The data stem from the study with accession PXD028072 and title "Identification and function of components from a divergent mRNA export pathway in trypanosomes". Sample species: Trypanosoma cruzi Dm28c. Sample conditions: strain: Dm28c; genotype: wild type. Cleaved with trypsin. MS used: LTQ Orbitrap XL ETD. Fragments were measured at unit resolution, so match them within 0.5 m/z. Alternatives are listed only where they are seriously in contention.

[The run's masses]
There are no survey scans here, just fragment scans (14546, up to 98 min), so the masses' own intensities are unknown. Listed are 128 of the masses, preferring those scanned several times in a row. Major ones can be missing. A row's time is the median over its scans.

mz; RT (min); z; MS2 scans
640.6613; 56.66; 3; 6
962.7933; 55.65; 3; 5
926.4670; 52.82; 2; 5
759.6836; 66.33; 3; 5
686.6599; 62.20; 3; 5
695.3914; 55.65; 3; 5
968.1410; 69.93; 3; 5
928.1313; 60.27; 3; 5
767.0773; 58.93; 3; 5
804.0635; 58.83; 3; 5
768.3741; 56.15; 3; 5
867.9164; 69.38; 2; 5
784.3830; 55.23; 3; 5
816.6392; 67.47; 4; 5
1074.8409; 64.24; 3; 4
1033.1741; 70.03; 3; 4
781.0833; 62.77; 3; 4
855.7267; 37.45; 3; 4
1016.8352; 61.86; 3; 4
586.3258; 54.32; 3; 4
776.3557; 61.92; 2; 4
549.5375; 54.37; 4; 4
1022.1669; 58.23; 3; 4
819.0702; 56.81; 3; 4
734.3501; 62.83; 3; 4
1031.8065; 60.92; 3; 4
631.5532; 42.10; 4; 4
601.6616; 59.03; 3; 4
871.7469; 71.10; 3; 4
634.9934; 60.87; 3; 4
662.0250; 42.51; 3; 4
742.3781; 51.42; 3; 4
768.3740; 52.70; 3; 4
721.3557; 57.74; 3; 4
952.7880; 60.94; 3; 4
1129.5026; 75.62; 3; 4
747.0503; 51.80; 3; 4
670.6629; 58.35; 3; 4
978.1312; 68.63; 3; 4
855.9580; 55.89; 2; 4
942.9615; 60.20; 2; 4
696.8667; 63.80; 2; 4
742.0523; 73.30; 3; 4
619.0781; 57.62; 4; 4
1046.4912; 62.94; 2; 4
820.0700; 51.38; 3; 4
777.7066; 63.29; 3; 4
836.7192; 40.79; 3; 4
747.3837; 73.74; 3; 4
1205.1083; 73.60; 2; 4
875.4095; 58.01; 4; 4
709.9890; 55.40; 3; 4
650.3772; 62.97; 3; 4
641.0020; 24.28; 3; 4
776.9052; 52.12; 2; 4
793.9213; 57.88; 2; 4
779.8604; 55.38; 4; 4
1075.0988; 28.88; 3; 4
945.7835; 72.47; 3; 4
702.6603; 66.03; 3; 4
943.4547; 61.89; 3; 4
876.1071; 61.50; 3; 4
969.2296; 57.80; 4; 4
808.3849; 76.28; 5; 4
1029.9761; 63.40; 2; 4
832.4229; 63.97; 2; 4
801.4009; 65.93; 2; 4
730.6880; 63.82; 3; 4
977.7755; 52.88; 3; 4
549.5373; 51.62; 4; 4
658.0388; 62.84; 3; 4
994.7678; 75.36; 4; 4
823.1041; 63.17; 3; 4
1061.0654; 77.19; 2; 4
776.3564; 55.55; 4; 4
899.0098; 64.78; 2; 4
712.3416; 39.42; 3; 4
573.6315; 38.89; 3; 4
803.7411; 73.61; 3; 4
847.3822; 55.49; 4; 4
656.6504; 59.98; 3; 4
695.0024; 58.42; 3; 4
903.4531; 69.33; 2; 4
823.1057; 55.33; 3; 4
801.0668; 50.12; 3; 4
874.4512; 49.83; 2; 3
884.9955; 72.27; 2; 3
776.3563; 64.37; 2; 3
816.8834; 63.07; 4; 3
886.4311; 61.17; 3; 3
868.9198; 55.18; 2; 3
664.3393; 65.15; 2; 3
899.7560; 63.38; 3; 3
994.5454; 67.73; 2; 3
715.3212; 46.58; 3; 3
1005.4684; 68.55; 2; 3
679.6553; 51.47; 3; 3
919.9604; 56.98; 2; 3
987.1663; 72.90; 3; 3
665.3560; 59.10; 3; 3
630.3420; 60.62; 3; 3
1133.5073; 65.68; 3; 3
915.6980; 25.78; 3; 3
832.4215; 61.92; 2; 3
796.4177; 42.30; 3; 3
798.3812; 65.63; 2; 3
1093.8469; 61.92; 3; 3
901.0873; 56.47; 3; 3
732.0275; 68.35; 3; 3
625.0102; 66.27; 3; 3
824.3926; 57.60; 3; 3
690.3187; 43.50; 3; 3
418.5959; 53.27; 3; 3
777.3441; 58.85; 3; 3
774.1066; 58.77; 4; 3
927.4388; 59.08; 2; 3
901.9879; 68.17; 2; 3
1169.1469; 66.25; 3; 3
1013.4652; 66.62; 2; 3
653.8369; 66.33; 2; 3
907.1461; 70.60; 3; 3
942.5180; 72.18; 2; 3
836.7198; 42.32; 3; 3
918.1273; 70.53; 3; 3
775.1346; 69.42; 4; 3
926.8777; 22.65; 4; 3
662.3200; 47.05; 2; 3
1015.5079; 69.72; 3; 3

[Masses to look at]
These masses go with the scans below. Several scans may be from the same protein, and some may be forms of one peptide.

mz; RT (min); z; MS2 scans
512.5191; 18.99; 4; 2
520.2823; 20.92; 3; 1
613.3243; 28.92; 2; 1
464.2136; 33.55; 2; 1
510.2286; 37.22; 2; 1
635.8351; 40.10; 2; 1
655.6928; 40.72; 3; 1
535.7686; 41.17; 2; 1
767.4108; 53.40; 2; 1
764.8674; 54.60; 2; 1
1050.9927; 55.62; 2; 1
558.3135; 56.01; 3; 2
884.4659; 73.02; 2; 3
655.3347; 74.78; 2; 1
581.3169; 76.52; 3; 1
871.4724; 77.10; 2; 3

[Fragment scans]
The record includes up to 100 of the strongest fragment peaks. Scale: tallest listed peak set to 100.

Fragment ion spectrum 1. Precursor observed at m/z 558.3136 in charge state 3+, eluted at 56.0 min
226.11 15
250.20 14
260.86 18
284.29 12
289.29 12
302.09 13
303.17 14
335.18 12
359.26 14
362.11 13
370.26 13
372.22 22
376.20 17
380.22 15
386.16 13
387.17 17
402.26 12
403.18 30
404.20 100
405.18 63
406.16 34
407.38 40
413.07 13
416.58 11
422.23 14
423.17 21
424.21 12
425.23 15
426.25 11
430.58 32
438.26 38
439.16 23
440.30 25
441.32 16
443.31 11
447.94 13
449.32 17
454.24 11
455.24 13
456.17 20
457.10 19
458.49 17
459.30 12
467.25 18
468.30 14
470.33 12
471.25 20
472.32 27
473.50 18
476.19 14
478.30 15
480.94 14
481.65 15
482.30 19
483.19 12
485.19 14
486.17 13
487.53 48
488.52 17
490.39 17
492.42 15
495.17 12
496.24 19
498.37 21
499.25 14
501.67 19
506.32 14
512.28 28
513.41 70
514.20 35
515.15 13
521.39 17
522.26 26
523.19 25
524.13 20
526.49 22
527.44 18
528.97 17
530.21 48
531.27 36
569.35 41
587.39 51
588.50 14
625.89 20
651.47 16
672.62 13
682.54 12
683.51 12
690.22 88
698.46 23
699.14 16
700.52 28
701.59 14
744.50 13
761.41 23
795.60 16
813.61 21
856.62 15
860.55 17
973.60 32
Best match: YLEAGNIVLLNTPAGK (0.99)
Identified fragments: [(372.22, "y4"), (407.38, "y8(2+)"), (430.58, "b8(2+)"), (487.53, "b9(2+)"), (513.41, "y10(2+)"), (587.39, "y6"), (588.50, "y6 13C"), (651.47, "b12(2+)"), (699.14, "y14(2+)"), (700.52, "y7"), (701.59, "y7 13C"), (761.41, "b7"), (813.61, "y8"), (860.55, "b8"), (973.60, "b9")]

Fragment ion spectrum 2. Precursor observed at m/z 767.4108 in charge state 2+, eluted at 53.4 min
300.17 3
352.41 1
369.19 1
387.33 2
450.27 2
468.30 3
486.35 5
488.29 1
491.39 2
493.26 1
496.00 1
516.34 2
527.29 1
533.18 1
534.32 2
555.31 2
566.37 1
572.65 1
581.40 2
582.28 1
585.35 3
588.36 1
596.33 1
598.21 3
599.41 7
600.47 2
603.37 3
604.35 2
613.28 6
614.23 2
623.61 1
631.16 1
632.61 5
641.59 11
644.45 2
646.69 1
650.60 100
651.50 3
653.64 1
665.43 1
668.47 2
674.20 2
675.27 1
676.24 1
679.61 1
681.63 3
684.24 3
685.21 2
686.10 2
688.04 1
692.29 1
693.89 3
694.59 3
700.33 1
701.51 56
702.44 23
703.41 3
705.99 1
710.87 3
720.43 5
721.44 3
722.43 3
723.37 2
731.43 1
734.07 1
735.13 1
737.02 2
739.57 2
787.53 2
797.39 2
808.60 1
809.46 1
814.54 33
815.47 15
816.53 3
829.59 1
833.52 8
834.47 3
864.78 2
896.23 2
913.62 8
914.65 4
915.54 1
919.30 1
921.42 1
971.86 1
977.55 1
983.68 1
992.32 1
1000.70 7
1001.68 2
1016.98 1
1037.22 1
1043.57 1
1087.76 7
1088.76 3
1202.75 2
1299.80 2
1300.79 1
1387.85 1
Best match: FSPDSSVIPLGSSIK (0.99)
Identified fragments: [(491.39, "y5"), (516.34, "b5-H2O"), (534.32, "b5"), (603.37, "b6-H2O"), (641.59, "y13-H2O(2+)"), (650.60, "y13(2+)"), (701.51, "y7"), (720.43, "b7"), (814.54, "y8"), (833.52, "b8"), (834.47, "b8 13C"), (913.62, "y9"), (914.65, "y9 13C"), (1000.70, "y10"), (1001.68, "y10 13C"), (1087.76, "y11"), (1088.76, "y11 13C"), (1299.80, "y13"), (1300.79, "y13 13C")]

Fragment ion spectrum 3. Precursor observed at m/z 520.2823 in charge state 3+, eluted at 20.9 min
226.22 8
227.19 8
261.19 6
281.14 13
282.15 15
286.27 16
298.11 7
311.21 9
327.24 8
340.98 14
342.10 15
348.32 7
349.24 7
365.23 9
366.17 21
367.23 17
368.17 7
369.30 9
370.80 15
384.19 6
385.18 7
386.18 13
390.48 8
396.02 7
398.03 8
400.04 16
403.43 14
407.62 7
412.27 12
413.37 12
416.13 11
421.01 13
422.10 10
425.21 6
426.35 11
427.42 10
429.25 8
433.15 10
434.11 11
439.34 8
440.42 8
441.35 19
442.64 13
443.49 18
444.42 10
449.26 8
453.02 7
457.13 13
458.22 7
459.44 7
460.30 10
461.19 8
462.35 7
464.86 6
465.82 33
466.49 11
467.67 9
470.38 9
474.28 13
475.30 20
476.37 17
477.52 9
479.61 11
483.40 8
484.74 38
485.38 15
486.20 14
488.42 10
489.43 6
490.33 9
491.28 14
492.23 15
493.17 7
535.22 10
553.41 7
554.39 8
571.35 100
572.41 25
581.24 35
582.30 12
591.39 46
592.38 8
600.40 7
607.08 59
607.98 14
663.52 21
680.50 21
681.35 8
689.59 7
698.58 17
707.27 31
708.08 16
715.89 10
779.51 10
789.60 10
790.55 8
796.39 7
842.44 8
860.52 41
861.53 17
Best match: [Gln->pyro-Glu]-QPRPEPTAKPAAANK (0.99)
Identified fragments: [(261.19, "y2"), (348.32, "b3-NH3"), (365.23, "b3"), (403.43, "y4"), (474.28, "y5"), (484.74, "y10(2+)"), (553.41, "y6-H2O"), (571.35, "y6"), (572.41, "y6 13C"), (591.39, "b5"), (592.38, "b5 13C"), (707.27, "b14(2+)"), (789.60, "b7"), (842.44, "b8-H2O"), (860.52, "b8"), (861.53, "b8 13C")]

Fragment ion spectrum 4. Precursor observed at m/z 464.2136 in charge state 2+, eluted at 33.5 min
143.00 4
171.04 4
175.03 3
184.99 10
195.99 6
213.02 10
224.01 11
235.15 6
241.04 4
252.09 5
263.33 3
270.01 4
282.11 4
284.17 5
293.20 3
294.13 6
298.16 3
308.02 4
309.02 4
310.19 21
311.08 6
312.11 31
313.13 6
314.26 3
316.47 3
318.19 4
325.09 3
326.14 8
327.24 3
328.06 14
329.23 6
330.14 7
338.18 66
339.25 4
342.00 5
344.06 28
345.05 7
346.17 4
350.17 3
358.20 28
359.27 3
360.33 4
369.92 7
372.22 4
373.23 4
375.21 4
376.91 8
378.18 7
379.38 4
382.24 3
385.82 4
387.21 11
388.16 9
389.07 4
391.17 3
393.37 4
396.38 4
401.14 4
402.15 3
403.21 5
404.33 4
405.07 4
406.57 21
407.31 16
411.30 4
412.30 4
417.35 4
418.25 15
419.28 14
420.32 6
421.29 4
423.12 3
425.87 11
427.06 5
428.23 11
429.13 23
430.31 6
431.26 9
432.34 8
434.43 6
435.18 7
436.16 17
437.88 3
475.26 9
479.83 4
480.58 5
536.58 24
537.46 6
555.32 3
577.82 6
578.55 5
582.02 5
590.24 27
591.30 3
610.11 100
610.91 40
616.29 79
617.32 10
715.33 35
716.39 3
Best match: DPVYDYR (0.98)
Identified fragments: [(175.03, "y1"), (184.99, "a2"), (213.02, "b2"), (284.17, "a3"), (294.13, "b3-H2O"), (312.11, "b3"), (338.18, "y2"), (358.20, "y5(2+)"), (435.18, "y3-H2O"), (436.16, "y3-NH3"), (475.26, "b4"), (590.24, "b5"), (591.30, "b5 13C"), (616.29, "y4"), (617.32, "y4 13C"), (715.33, "y5"), (716.39, "y5 13C")]

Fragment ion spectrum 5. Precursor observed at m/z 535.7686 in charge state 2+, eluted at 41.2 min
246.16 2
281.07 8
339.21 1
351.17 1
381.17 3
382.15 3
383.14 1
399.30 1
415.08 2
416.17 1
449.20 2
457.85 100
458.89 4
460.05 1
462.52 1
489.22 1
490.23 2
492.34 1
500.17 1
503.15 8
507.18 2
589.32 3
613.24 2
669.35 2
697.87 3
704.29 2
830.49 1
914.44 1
Best match: GVPLDMPDAR (0.99)
Identified fragments: [(246.16, "y2"), (457.85, "y8(2+)"), (589.32, "y5"), (704.29, "y6")]

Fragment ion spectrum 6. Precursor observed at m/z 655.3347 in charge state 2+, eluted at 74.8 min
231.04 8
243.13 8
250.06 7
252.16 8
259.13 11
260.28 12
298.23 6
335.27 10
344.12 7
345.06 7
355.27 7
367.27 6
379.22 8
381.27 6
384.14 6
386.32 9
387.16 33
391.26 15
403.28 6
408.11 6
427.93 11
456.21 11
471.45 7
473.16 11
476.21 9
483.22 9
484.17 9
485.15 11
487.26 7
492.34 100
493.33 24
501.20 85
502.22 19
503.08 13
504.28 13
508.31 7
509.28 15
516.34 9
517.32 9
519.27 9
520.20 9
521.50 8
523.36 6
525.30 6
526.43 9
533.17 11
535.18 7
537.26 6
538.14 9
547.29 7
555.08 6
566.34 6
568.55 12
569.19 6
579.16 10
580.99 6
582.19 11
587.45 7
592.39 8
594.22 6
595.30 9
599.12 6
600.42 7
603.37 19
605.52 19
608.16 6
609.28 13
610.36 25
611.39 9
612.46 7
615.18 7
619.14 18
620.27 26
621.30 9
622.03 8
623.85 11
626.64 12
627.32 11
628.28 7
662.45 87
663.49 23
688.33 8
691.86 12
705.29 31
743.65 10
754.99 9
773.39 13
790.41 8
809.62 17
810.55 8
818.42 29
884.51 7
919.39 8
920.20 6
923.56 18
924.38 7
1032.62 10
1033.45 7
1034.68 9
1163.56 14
Best match: [Gln->pyro-Glu]-QFQNFGITMLK (0.99)
Identified fragments: [(259.13, "b2"), (260.28, "y2"), (387.16, "b3"), (391.26, "y3"), (473.16, "a4"), (483.22, "b4-H2O"), (484.17, "b4-NH3"), (492.34, "y4"), (493.33, "y4 13C"), (501.20, "b4"), (502.22, "b4 13C"), (526.43, "y9(2+)"), (587.45, "y5-H2O"), (605.52, "y5"), (662.45, "y6"), (663.49, "y6 13C"), (688.33, "b6-NH3"), (705.29, "b6"), (790.41, "a7"), (809.62, "y7"), (810.55, "y7 13C"), (818.42, "b7"), (919.39, "b8"), (923.56, "y8"), (924.38, "y8 13C"), (1163.56, "b10")]

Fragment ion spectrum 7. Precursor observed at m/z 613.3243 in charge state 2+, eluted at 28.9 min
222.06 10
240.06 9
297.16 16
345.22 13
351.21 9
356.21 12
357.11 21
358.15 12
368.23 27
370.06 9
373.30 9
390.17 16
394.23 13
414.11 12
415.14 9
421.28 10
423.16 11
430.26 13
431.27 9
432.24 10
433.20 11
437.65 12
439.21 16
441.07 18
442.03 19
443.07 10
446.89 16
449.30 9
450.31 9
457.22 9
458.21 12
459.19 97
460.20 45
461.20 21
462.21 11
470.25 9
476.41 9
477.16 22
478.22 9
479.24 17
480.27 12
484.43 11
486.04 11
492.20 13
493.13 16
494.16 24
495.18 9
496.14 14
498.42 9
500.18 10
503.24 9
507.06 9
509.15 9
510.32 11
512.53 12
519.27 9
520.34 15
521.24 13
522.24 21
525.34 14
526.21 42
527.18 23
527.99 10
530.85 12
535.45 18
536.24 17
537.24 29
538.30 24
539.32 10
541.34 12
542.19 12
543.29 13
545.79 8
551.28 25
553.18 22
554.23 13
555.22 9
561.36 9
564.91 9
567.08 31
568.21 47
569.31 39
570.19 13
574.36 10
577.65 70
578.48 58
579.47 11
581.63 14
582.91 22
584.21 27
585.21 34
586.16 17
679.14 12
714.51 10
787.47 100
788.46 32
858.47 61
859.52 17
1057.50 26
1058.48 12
Best match: APAQAPTEDVVK (0.99)
Identified fragments: [(222.06, "b3-H2O"), (240.06, "b3"), (345.22, "y3"), (351.21, "b4-NH3"), (368.23, "b4"), (421.28, "b5-H2O"), (439.21, "b5"), (519.27, "b6-NH3"), (577.65, "y11(2+)"), (787.47, "y7"), (788.46, "y7 13C"), (858.47, "y8"), (859.52, "y8 13C"), (1057.50, "y10"), (1058.48, "y10 13C")]

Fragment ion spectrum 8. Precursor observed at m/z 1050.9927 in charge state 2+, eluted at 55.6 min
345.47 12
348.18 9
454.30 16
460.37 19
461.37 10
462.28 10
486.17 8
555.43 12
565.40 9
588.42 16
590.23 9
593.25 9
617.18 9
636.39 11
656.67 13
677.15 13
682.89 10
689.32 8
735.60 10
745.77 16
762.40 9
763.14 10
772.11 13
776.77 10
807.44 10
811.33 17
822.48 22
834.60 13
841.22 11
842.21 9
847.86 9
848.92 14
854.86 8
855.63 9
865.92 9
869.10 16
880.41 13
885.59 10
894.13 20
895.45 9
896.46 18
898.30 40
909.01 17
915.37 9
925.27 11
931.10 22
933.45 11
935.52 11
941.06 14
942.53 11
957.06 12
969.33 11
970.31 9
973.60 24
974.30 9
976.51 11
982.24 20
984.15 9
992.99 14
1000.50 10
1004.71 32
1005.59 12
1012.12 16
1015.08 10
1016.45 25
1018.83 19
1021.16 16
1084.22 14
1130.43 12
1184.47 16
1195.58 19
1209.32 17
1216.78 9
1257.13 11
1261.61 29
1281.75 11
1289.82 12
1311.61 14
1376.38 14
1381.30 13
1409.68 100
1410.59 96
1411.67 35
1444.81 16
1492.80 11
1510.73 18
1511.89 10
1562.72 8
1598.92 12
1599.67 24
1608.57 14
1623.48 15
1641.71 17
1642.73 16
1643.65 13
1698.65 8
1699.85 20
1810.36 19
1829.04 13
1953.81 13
Best match: C[Carbamidomethyl]IETSTPYVDLSFQPSEK (0.99)
Identified fragments: [(460.37, "y4"), (486.17, "b4-H2O"), (588.42, "y5"), (822.48, "y7"), (935.52, "y8"), (1261.61, "b11-H2O"), (1409.68, "y12"), (1410.59, "y12 13C"), (1492.80, "y13-H2O"), (1510.73, "y13"), (1511.89, "y13 13C"), (1641.71, "b14"), (1642.73, "b14 13C")]

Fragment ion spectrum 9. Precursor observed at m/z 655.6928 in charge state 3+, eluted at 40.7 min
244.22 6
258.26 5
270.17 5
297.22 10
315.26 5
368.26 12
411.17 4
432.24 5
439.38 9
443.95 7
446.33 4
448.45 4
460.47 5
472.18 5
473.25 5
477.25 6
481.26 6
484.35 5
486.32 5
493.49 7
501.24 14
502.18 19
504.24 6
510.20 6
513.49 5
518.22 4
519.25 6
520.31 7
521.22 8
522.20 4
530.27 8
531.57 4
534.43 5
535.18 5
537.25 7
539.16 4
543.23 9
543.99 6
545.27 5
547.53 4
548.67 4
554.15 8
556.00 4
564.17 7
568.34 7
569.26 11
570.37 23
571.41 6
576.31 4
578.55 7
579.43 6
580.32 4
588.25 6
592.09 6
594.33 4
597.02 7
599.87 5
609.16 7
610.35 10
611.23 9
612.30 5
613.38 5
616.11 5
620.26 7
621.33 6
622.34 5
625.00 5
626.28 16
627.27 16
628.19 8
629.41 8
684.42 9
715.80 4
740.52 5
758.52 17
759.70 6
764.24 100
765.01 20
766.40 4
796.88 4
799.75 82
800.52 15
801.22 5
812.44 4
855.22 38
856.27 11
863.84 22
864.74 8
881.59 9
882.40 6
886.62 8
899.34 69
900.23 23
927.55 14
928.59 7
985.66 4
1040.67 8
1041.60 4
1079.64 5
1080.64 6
Best match: APAQAPTEDVVKVEGVVQK (0.98)
Identified fragments: [(368.26, "b4"), (439.38, "b5"), (543.23, "y10(2+)"), (758.52, "y7"), (759.70, "y7 13C"), (764.24, "y14(2+)"), (766.40, "b8"), (799.75, "y15(2+)"), (863.84, "y16(2+)"), (881.59, "b9"), (882.40, "b9 13C"), (886.62, "y8"), (899.34, "y17(2+)"), (985.66, "y9"), (1079.64, "b11")]

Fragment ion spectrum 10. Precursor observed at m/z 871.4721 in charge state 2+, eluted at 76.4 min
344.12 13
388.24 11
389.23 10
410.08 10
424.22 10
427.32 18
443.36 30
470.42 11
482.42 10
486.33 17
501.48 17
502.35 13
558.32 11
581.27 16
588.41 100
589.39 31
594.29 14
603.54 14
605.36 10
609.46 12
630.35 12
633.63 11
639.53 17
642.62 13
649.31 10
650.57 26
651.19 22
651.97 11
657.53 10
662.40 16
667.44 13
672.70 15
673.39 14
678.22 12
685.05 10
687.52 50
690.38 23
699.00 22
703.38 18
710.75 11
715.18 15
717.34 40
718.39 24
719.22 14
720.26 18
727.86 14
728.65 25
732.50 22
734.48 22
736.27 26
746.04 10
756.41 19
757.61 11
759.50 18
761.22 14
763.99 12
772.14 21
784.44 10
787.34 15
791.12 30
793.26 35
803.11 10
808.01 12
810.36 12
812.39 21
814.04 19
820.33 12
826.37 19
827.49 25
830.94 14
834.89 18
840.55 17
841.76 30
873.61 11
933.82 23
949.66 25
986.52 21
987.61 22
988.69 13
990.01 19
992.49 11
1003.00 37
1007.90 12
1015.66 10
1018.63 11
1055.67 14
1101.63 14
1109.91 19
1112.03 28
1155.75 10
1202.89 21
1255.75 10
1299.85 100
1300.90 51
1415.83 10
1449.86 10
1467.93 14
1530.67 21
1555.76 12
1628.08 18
Best match: VLDDPSELWVSLLQK (0.99)
Identified fragments: [(388.24, "y3"), (443.36, "b4"), (501.48, "y4"), (588.41, "y5"), (589.39, "y5 13C"), (609.46, "b6-H2O"), (650.57, "y11(2+)"), (687.52, "y6"), (756.41, "b7"), (873.61, "y7"), (986.52, "y8"), (1055.67, "b9"), (1202.89, "y10"), (1299.85, "y11"), (1300.90, "y11 13C"), (1449.86, "b13-H2O"), (1467.93, "b13")]

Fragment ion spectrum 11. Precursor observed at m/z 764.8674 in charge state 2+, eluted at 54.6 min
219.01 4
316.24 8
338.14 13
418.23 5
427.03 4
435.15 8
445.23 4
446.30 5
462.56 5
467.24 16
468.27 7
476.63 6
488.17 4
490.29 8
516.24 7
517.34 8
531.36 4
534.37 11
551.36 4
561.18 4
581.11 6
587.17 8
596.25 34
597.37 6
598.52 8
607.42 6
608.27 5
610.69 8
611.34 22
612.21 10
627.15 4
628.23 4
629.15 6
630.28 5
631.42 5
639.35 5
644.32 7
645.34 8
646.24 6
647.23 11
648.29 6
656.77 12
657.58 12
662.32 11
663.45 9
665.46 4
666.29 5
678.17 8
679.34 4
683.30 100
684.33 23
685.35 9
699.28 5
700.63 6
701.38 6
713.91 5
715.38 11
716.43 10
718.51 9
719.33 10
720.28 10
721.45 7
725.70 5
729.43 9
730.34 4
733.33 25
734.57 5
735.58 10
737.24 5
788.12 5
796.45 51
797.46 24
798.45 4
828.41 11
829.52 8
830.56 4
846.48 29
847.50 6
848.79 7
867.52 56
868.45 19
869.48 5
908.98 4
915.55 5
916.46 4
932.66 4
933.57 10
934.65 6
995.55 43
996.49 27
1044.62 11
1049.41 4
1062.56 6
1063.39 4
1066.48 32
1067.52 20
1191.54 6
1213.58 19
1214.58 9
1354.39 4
Best match: TDVFAQALSEEYR (0.99)
Identified fragments: [(316.24, "b3"), (338.14, "y2"), (435.15, "a4"), (445.23, "b4-H2O"), (467.24, "y3"), (516.24, "b5-H2O"), (534.37, "b5"), (596.25, "y4"), (597.37, "y4 13C"), (598.52, "y10-H2O(2+)"), (644.32, "b6-H2O"), (645.34, "b6-NH3"), (656.77, "y11(2+)"), (662.32, "b6"), (666.29, "y5-NH3"), (683.30, "y5"), (684.33, "y5 13C"), (715.38, "b7-H2O"), (733.33, "b7"), (796.45, "y6"), (797.46, "y6 13C"), (828.41, "b8-H2O"), (846.48, "b8"), (847.50, "b8 13C"), (867.52, "y7"), (868.45, "y7 13C"), (915.55, "b9-H2O"), (933.57, "b9"), (934.65, "b9 13C"), (995.55, "y8"), (996.49, "y8 13C"), (1062.56, "b10"), (1063.39, "b10 13C"), (1066.48, "y9"), (1067.52, "y9 13C"), (1191.54, "b11"), (1213.58, "y10"), (1214.58, "y10 13C")]

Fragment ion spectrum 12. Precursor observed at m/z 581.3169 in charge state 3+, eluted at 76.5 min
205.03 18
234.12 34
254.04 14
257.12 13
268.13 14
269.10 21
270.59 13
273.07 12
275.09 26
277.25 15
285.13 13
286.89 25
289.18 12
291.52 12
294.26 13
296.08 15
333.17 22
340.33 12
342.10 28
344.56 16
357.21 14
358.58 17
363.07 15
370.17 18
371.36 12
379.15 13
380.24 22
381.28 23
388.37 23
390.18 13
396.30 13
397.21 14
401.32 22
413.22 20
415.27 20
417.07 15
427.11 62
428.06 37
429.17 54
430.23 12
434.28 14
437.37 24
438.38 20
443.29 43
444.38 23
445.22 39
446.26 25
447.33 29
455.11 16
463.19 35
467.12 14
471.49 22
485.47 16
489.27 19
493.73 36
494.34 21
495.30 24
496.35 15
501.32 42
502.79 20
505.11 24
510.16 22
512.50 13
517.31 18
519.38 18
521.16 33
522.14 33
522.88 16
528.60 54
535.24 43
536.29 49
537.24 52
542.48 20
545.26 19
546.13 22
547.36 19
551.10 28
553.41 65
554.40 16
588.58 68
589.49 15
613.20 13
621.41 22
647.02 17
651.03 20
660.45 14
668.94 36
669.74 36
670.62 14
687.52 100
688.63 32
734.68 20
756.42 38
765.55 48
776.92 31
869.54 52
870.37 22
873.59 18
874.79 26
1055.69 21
Same neutral mass as scan 10, at another charge and at about the same time. Shared peaks include that scan's b4, b7, y3, y4, y5, y6 and y7.
Best match: VLDDPSELWVSLLQK (0.99)
Identified fragments: [(388.37, "y3"), (437.37, "y7(2+)"), (443.29, "b4"), (493.73, "y8(2+)"), (501.32, "y4"), (528.60, "b9(2+)"), (588.58, "y5"), (589.49, "y5 13C"), (621.41, "b11(2+)"), (668.94, "b12-H2O(2+)"), (687.52, "y6"), (688.63, "y6 13C"), (734.68, "b13(2+)"), (756.42, "b7"), (765.55, "y13(2+)"), (869.54, "b8"), (870.37, "b8 13C"), (873.59, "y7")]

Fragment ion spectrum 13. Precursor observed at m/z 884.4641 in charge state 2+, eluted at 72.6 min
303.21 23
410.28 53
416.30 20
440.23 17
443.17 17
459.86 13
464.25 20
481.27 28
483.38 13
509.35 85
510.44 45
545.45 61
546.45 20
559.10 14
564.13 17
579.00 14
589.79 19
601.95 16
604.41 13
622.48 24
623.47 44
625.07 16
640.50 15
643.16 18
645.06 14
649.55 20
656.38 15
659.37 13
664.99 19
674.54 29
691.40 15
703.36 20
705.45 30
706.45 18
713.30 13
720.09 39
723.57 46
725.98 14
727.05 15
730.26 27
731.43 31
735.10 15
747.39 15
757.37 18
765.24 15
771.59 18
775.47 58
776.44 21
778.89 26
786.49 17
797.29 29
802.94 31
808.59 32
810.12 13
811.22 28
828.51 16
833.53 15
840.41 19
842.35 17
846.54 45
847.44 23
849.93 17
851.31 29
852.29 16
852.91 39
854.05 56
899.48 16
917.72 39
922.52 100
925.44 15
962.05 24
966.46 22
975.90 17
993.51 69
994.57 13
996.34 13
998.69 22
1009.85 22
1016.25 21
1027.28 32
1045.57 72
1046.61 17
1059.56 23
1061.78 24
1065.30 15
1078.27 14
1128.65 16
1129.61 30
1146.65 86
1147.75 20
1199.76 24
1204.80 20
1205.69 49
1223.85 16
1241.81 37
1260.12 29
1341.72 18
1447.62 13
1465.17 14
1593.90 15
Best match: [Gln->pyro-Glu]-QGLQVLTQAATEELQR (0.99)
Identified fragments: [(303.21, "y2"), (410.28, "b4"), (416.30, "y3"), (481.27, "a5"), (509.35, "b5"), (545.45, "y4"), (546.45, "y4 13C"), (604.41, "b6-H2O"), (622.48, "b6"), (656.38, "y5-H2O"), (674.54, "y5"), (705.45, "b7-H2O"), (723.57, "b7"), (775.47, "y6"), (776.44, "y6 13C"), (828.51, "y7-H2O"), (833.53, "b8-H2O"), (846.54, "y7"), (847.44, "y7 13C"), (917.72, "y8"), (922.52, "b9"), (993.51, "b10"), (994.57, "b10 13C"), (1045.57, "y9"), (1046.61, "y9 13C"), (1128.65, "y10-H2O"), (1129.61, "y10-NH3"), (1146.65, "y10"), (1147.75, "y10 13C"), (1205.69, "b12-H2O"), (1593.90, "b15")]

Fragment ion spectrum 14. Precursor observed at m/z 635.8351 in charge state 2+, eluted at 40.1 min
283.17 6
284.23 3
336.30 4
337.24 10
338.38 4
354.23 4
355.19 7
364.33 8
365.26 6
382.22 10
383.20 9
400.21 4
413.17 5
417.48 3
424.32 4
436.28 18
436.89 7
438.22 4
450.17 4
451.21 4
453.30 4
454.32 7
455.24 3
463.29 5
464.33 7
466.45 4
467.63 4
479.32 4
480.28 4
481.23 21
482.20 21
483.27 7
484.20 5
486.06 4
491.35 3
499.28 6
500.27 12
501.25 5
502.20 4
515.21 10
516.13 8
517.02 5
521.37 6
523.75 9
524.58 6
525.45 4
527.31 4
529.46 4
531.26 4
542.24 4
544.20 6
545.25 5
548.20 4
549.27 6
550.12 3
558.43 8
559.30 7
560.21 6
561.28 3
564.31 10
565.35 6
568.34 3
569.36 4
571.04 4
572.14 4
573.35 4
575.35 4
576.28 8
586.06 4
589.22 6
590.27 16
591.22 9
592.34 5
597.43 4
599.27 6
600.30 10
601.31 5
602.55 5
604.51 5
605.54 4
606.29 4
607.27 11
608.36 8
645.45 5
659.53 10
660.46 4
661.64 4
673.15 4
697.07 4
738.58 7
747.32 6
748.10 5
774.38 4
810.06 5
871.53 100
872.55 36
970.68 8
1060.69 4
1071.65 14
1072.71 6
Best match: QATVPEEVLER (0.99)
Identified fragments: [(283.17, "b3-H2O"), (382.22, "b4-H2O"), (436.28, "y7(2+)"), (479.32, "b5-H2O"), (480.28, "b5-NH3"), (645.45, "y5"), (774.38, "y6"), (871.53, "y7"), (872.55, "y7 13C"), (970.68, "y8"), (1071.65, "y9"), (1072.71, "y9 13C")]

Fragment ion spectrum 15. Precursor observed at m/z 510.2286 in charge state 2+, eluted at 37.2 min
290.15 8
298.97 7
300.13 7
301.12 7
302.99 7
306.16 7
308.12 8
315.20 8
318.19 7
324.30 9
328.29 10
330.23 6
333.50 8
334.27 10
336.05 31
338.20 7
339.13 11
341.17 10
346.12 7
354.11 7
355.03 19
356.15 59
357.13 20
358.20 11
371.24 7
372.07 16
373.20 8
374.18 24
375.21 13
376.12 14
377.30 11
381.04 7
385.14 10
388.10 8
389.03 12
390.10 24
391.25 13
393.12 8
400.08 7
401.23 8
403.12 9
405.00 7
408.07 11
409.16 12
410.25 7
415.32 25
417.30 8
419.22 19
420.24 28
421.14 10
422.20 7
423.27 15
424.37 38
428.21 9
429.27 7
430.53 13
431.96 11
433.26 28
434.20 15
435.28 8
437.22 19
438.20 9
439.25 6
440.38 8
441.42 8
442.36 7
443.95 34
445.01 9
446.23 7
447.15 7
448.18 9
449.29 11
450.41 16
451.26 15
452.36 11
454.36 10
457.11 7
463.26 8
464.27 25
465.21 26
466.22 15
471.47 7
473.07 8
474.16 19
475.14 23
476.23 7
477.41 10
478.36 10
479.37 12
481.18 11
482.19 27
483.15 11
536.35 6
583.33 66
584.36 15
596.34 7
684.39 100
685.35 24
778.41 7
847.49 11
Best match: DGYTYC[Carbamidomethyl]LK (0.98)
Identified fragments: [(308.12, "a3"), (318.19, "b3-H2O"), (336.05, "b3"), (419.22, "b4-H2O"), (420.24, "y3"), (421.14, "y3 13C"), (424.37, "y6(2+)"), (437.22, "b4"), (583.33, "y4"), (584.36, "y4 13C"), (684.39, "y5"), (685.35, "y5 13C"), (847.49, "y6")]

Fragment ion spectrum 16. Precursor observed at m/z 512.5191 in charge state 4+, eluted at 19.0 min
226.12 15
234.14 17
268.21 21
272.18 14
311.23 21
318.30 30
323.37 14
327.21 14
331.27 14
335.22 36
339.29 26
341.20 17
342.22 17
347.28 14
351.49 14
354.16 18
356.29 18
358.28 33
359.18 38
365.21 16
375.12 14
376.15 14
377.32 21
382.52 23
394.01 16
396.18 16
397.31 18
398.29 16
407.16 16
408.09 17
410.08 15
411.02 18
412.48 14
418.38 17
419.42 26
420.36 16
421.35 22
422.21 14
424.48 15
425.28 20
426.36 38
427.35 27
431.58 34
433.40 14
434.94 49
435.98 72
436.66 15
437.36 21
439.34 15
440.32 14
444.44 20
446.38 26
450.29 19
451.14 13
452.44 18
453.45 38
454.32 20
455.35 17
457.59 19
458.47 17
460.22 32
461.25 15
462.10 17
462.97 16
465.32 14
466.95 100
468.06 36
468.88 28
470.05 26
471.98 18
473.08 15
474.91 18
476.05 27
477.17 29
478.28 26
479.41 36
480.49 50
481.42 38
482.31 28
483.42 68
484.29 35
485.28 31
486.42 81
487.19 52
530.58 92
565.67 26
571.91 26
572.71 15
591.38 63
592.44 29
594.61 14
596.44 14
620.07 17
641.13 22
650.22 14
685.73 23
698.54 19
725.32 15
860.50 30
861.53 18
Compared with scan 3, this peptide measures about 488.22 Da heavier. Recurring here: that scan's b3, b5 and b8.
Best match: [Gln->pyro-Glu]-QPRPEPTAKPAAANKGDTSK (0.99)
Identified fragments: [(234.14, "y2"), (335.22, "y3"), (365.21, "b3"), (450.29, "y4"), (530.58, "y11(2+)"), (591.38, "b5"), (592.44, "b5 13C"), (594.61, "y12(2+)"), (860.50, "b8"), (861.53, "b8 13C")]

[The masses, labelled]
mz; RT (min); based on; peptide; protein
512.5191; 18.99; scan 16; [Gln->pyro-Glu]-QPRPEPTAKPAAANKGDTSK; Cytoskeleton-associated protein CAP5.5 (V5DES7)
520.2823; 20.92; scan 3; [Gln->pyro-Glu]-QPRPEPTAKPAAANK; Cytoskeleton-associated protein CAP5.5 (V5DES7)
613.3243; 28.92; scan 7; APAQAPTEDVVK; Cytoskeleton-associated protein CAP5.5 (V5DES7)
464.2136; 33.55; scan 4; DPVYDYR; Cytoskeleton-associated protein CAP5.5 (V5DES7)
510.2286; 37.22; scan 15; DGYTYC[Carbamidomethyl]LK; Cytoskeleton-associated protein CAP5.5 (V5DES7)
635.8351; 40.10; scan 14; QATVPEEVLER; Cytoskeleton-associated protein CAP5.5 (V5DES7)
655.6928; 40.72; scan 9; APAQAPTEDVVKVEGVVQK; Cytoskeleton-associated protein CAP5.5 (V5DES7)
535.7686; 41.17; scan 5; GVPLDMPDAR; Cytoskeleton-associated protein CAP5.5 (V5DES7)
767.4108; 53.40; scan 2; FSPDSSVIPLGSSIK; Cytoskeleton-associated protein CAP5.5 (V5DES7)
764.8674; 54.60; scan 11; TDVFAQALSEEYR; Cytoskeleton-associated protein CAP5.5 (V5DES7)
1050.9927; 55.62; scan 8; C[Carbamidomethyl]IETSTPYVDLSFQPSEK; Cytoskeleton-associated protein CAP5.5 (V5DES7)
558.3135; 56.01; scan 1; YLEAGNIVLLNTPAGK; Cytoskeleton-associated protein CAP5.5 (V5DES7)
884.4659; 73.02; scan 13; [Gln->pyro-Glu]-QGLQVLTQAATEELQR; Cytoskeleton-associated protein CAP5.5 (V5DES7)
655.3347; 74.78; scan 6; [Gln->pyro-Glu]-QFQNFGITMLK; Cytoskeleton-associated protein CAP5.5 (V5DES7)
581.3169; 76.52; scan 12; VLDDPSELWVSLLQK; Cytoskeleton-associated protein CAP5.5 (V5DES7)
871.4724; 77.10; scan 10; VLDDPSELWVSLLQK; Cytoskeleton-associated protein CAP5.5 (V5DES7)

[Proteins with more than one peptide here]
- Scans 1, 2, 3, 4, 5, 6, 7, 8, 9, 10, 11, 12, 13, 14, 15 and 16: 15 peptides of Cytoskeleton-associated protein CAP5.5 (TCDM_05540, V5DES7). These scans cover residues 10-59, 119-133, 165-193, 211-228, 343-357, 413-428, 440-447, 451-461, 526-532 and 567-576 of its 792 residues.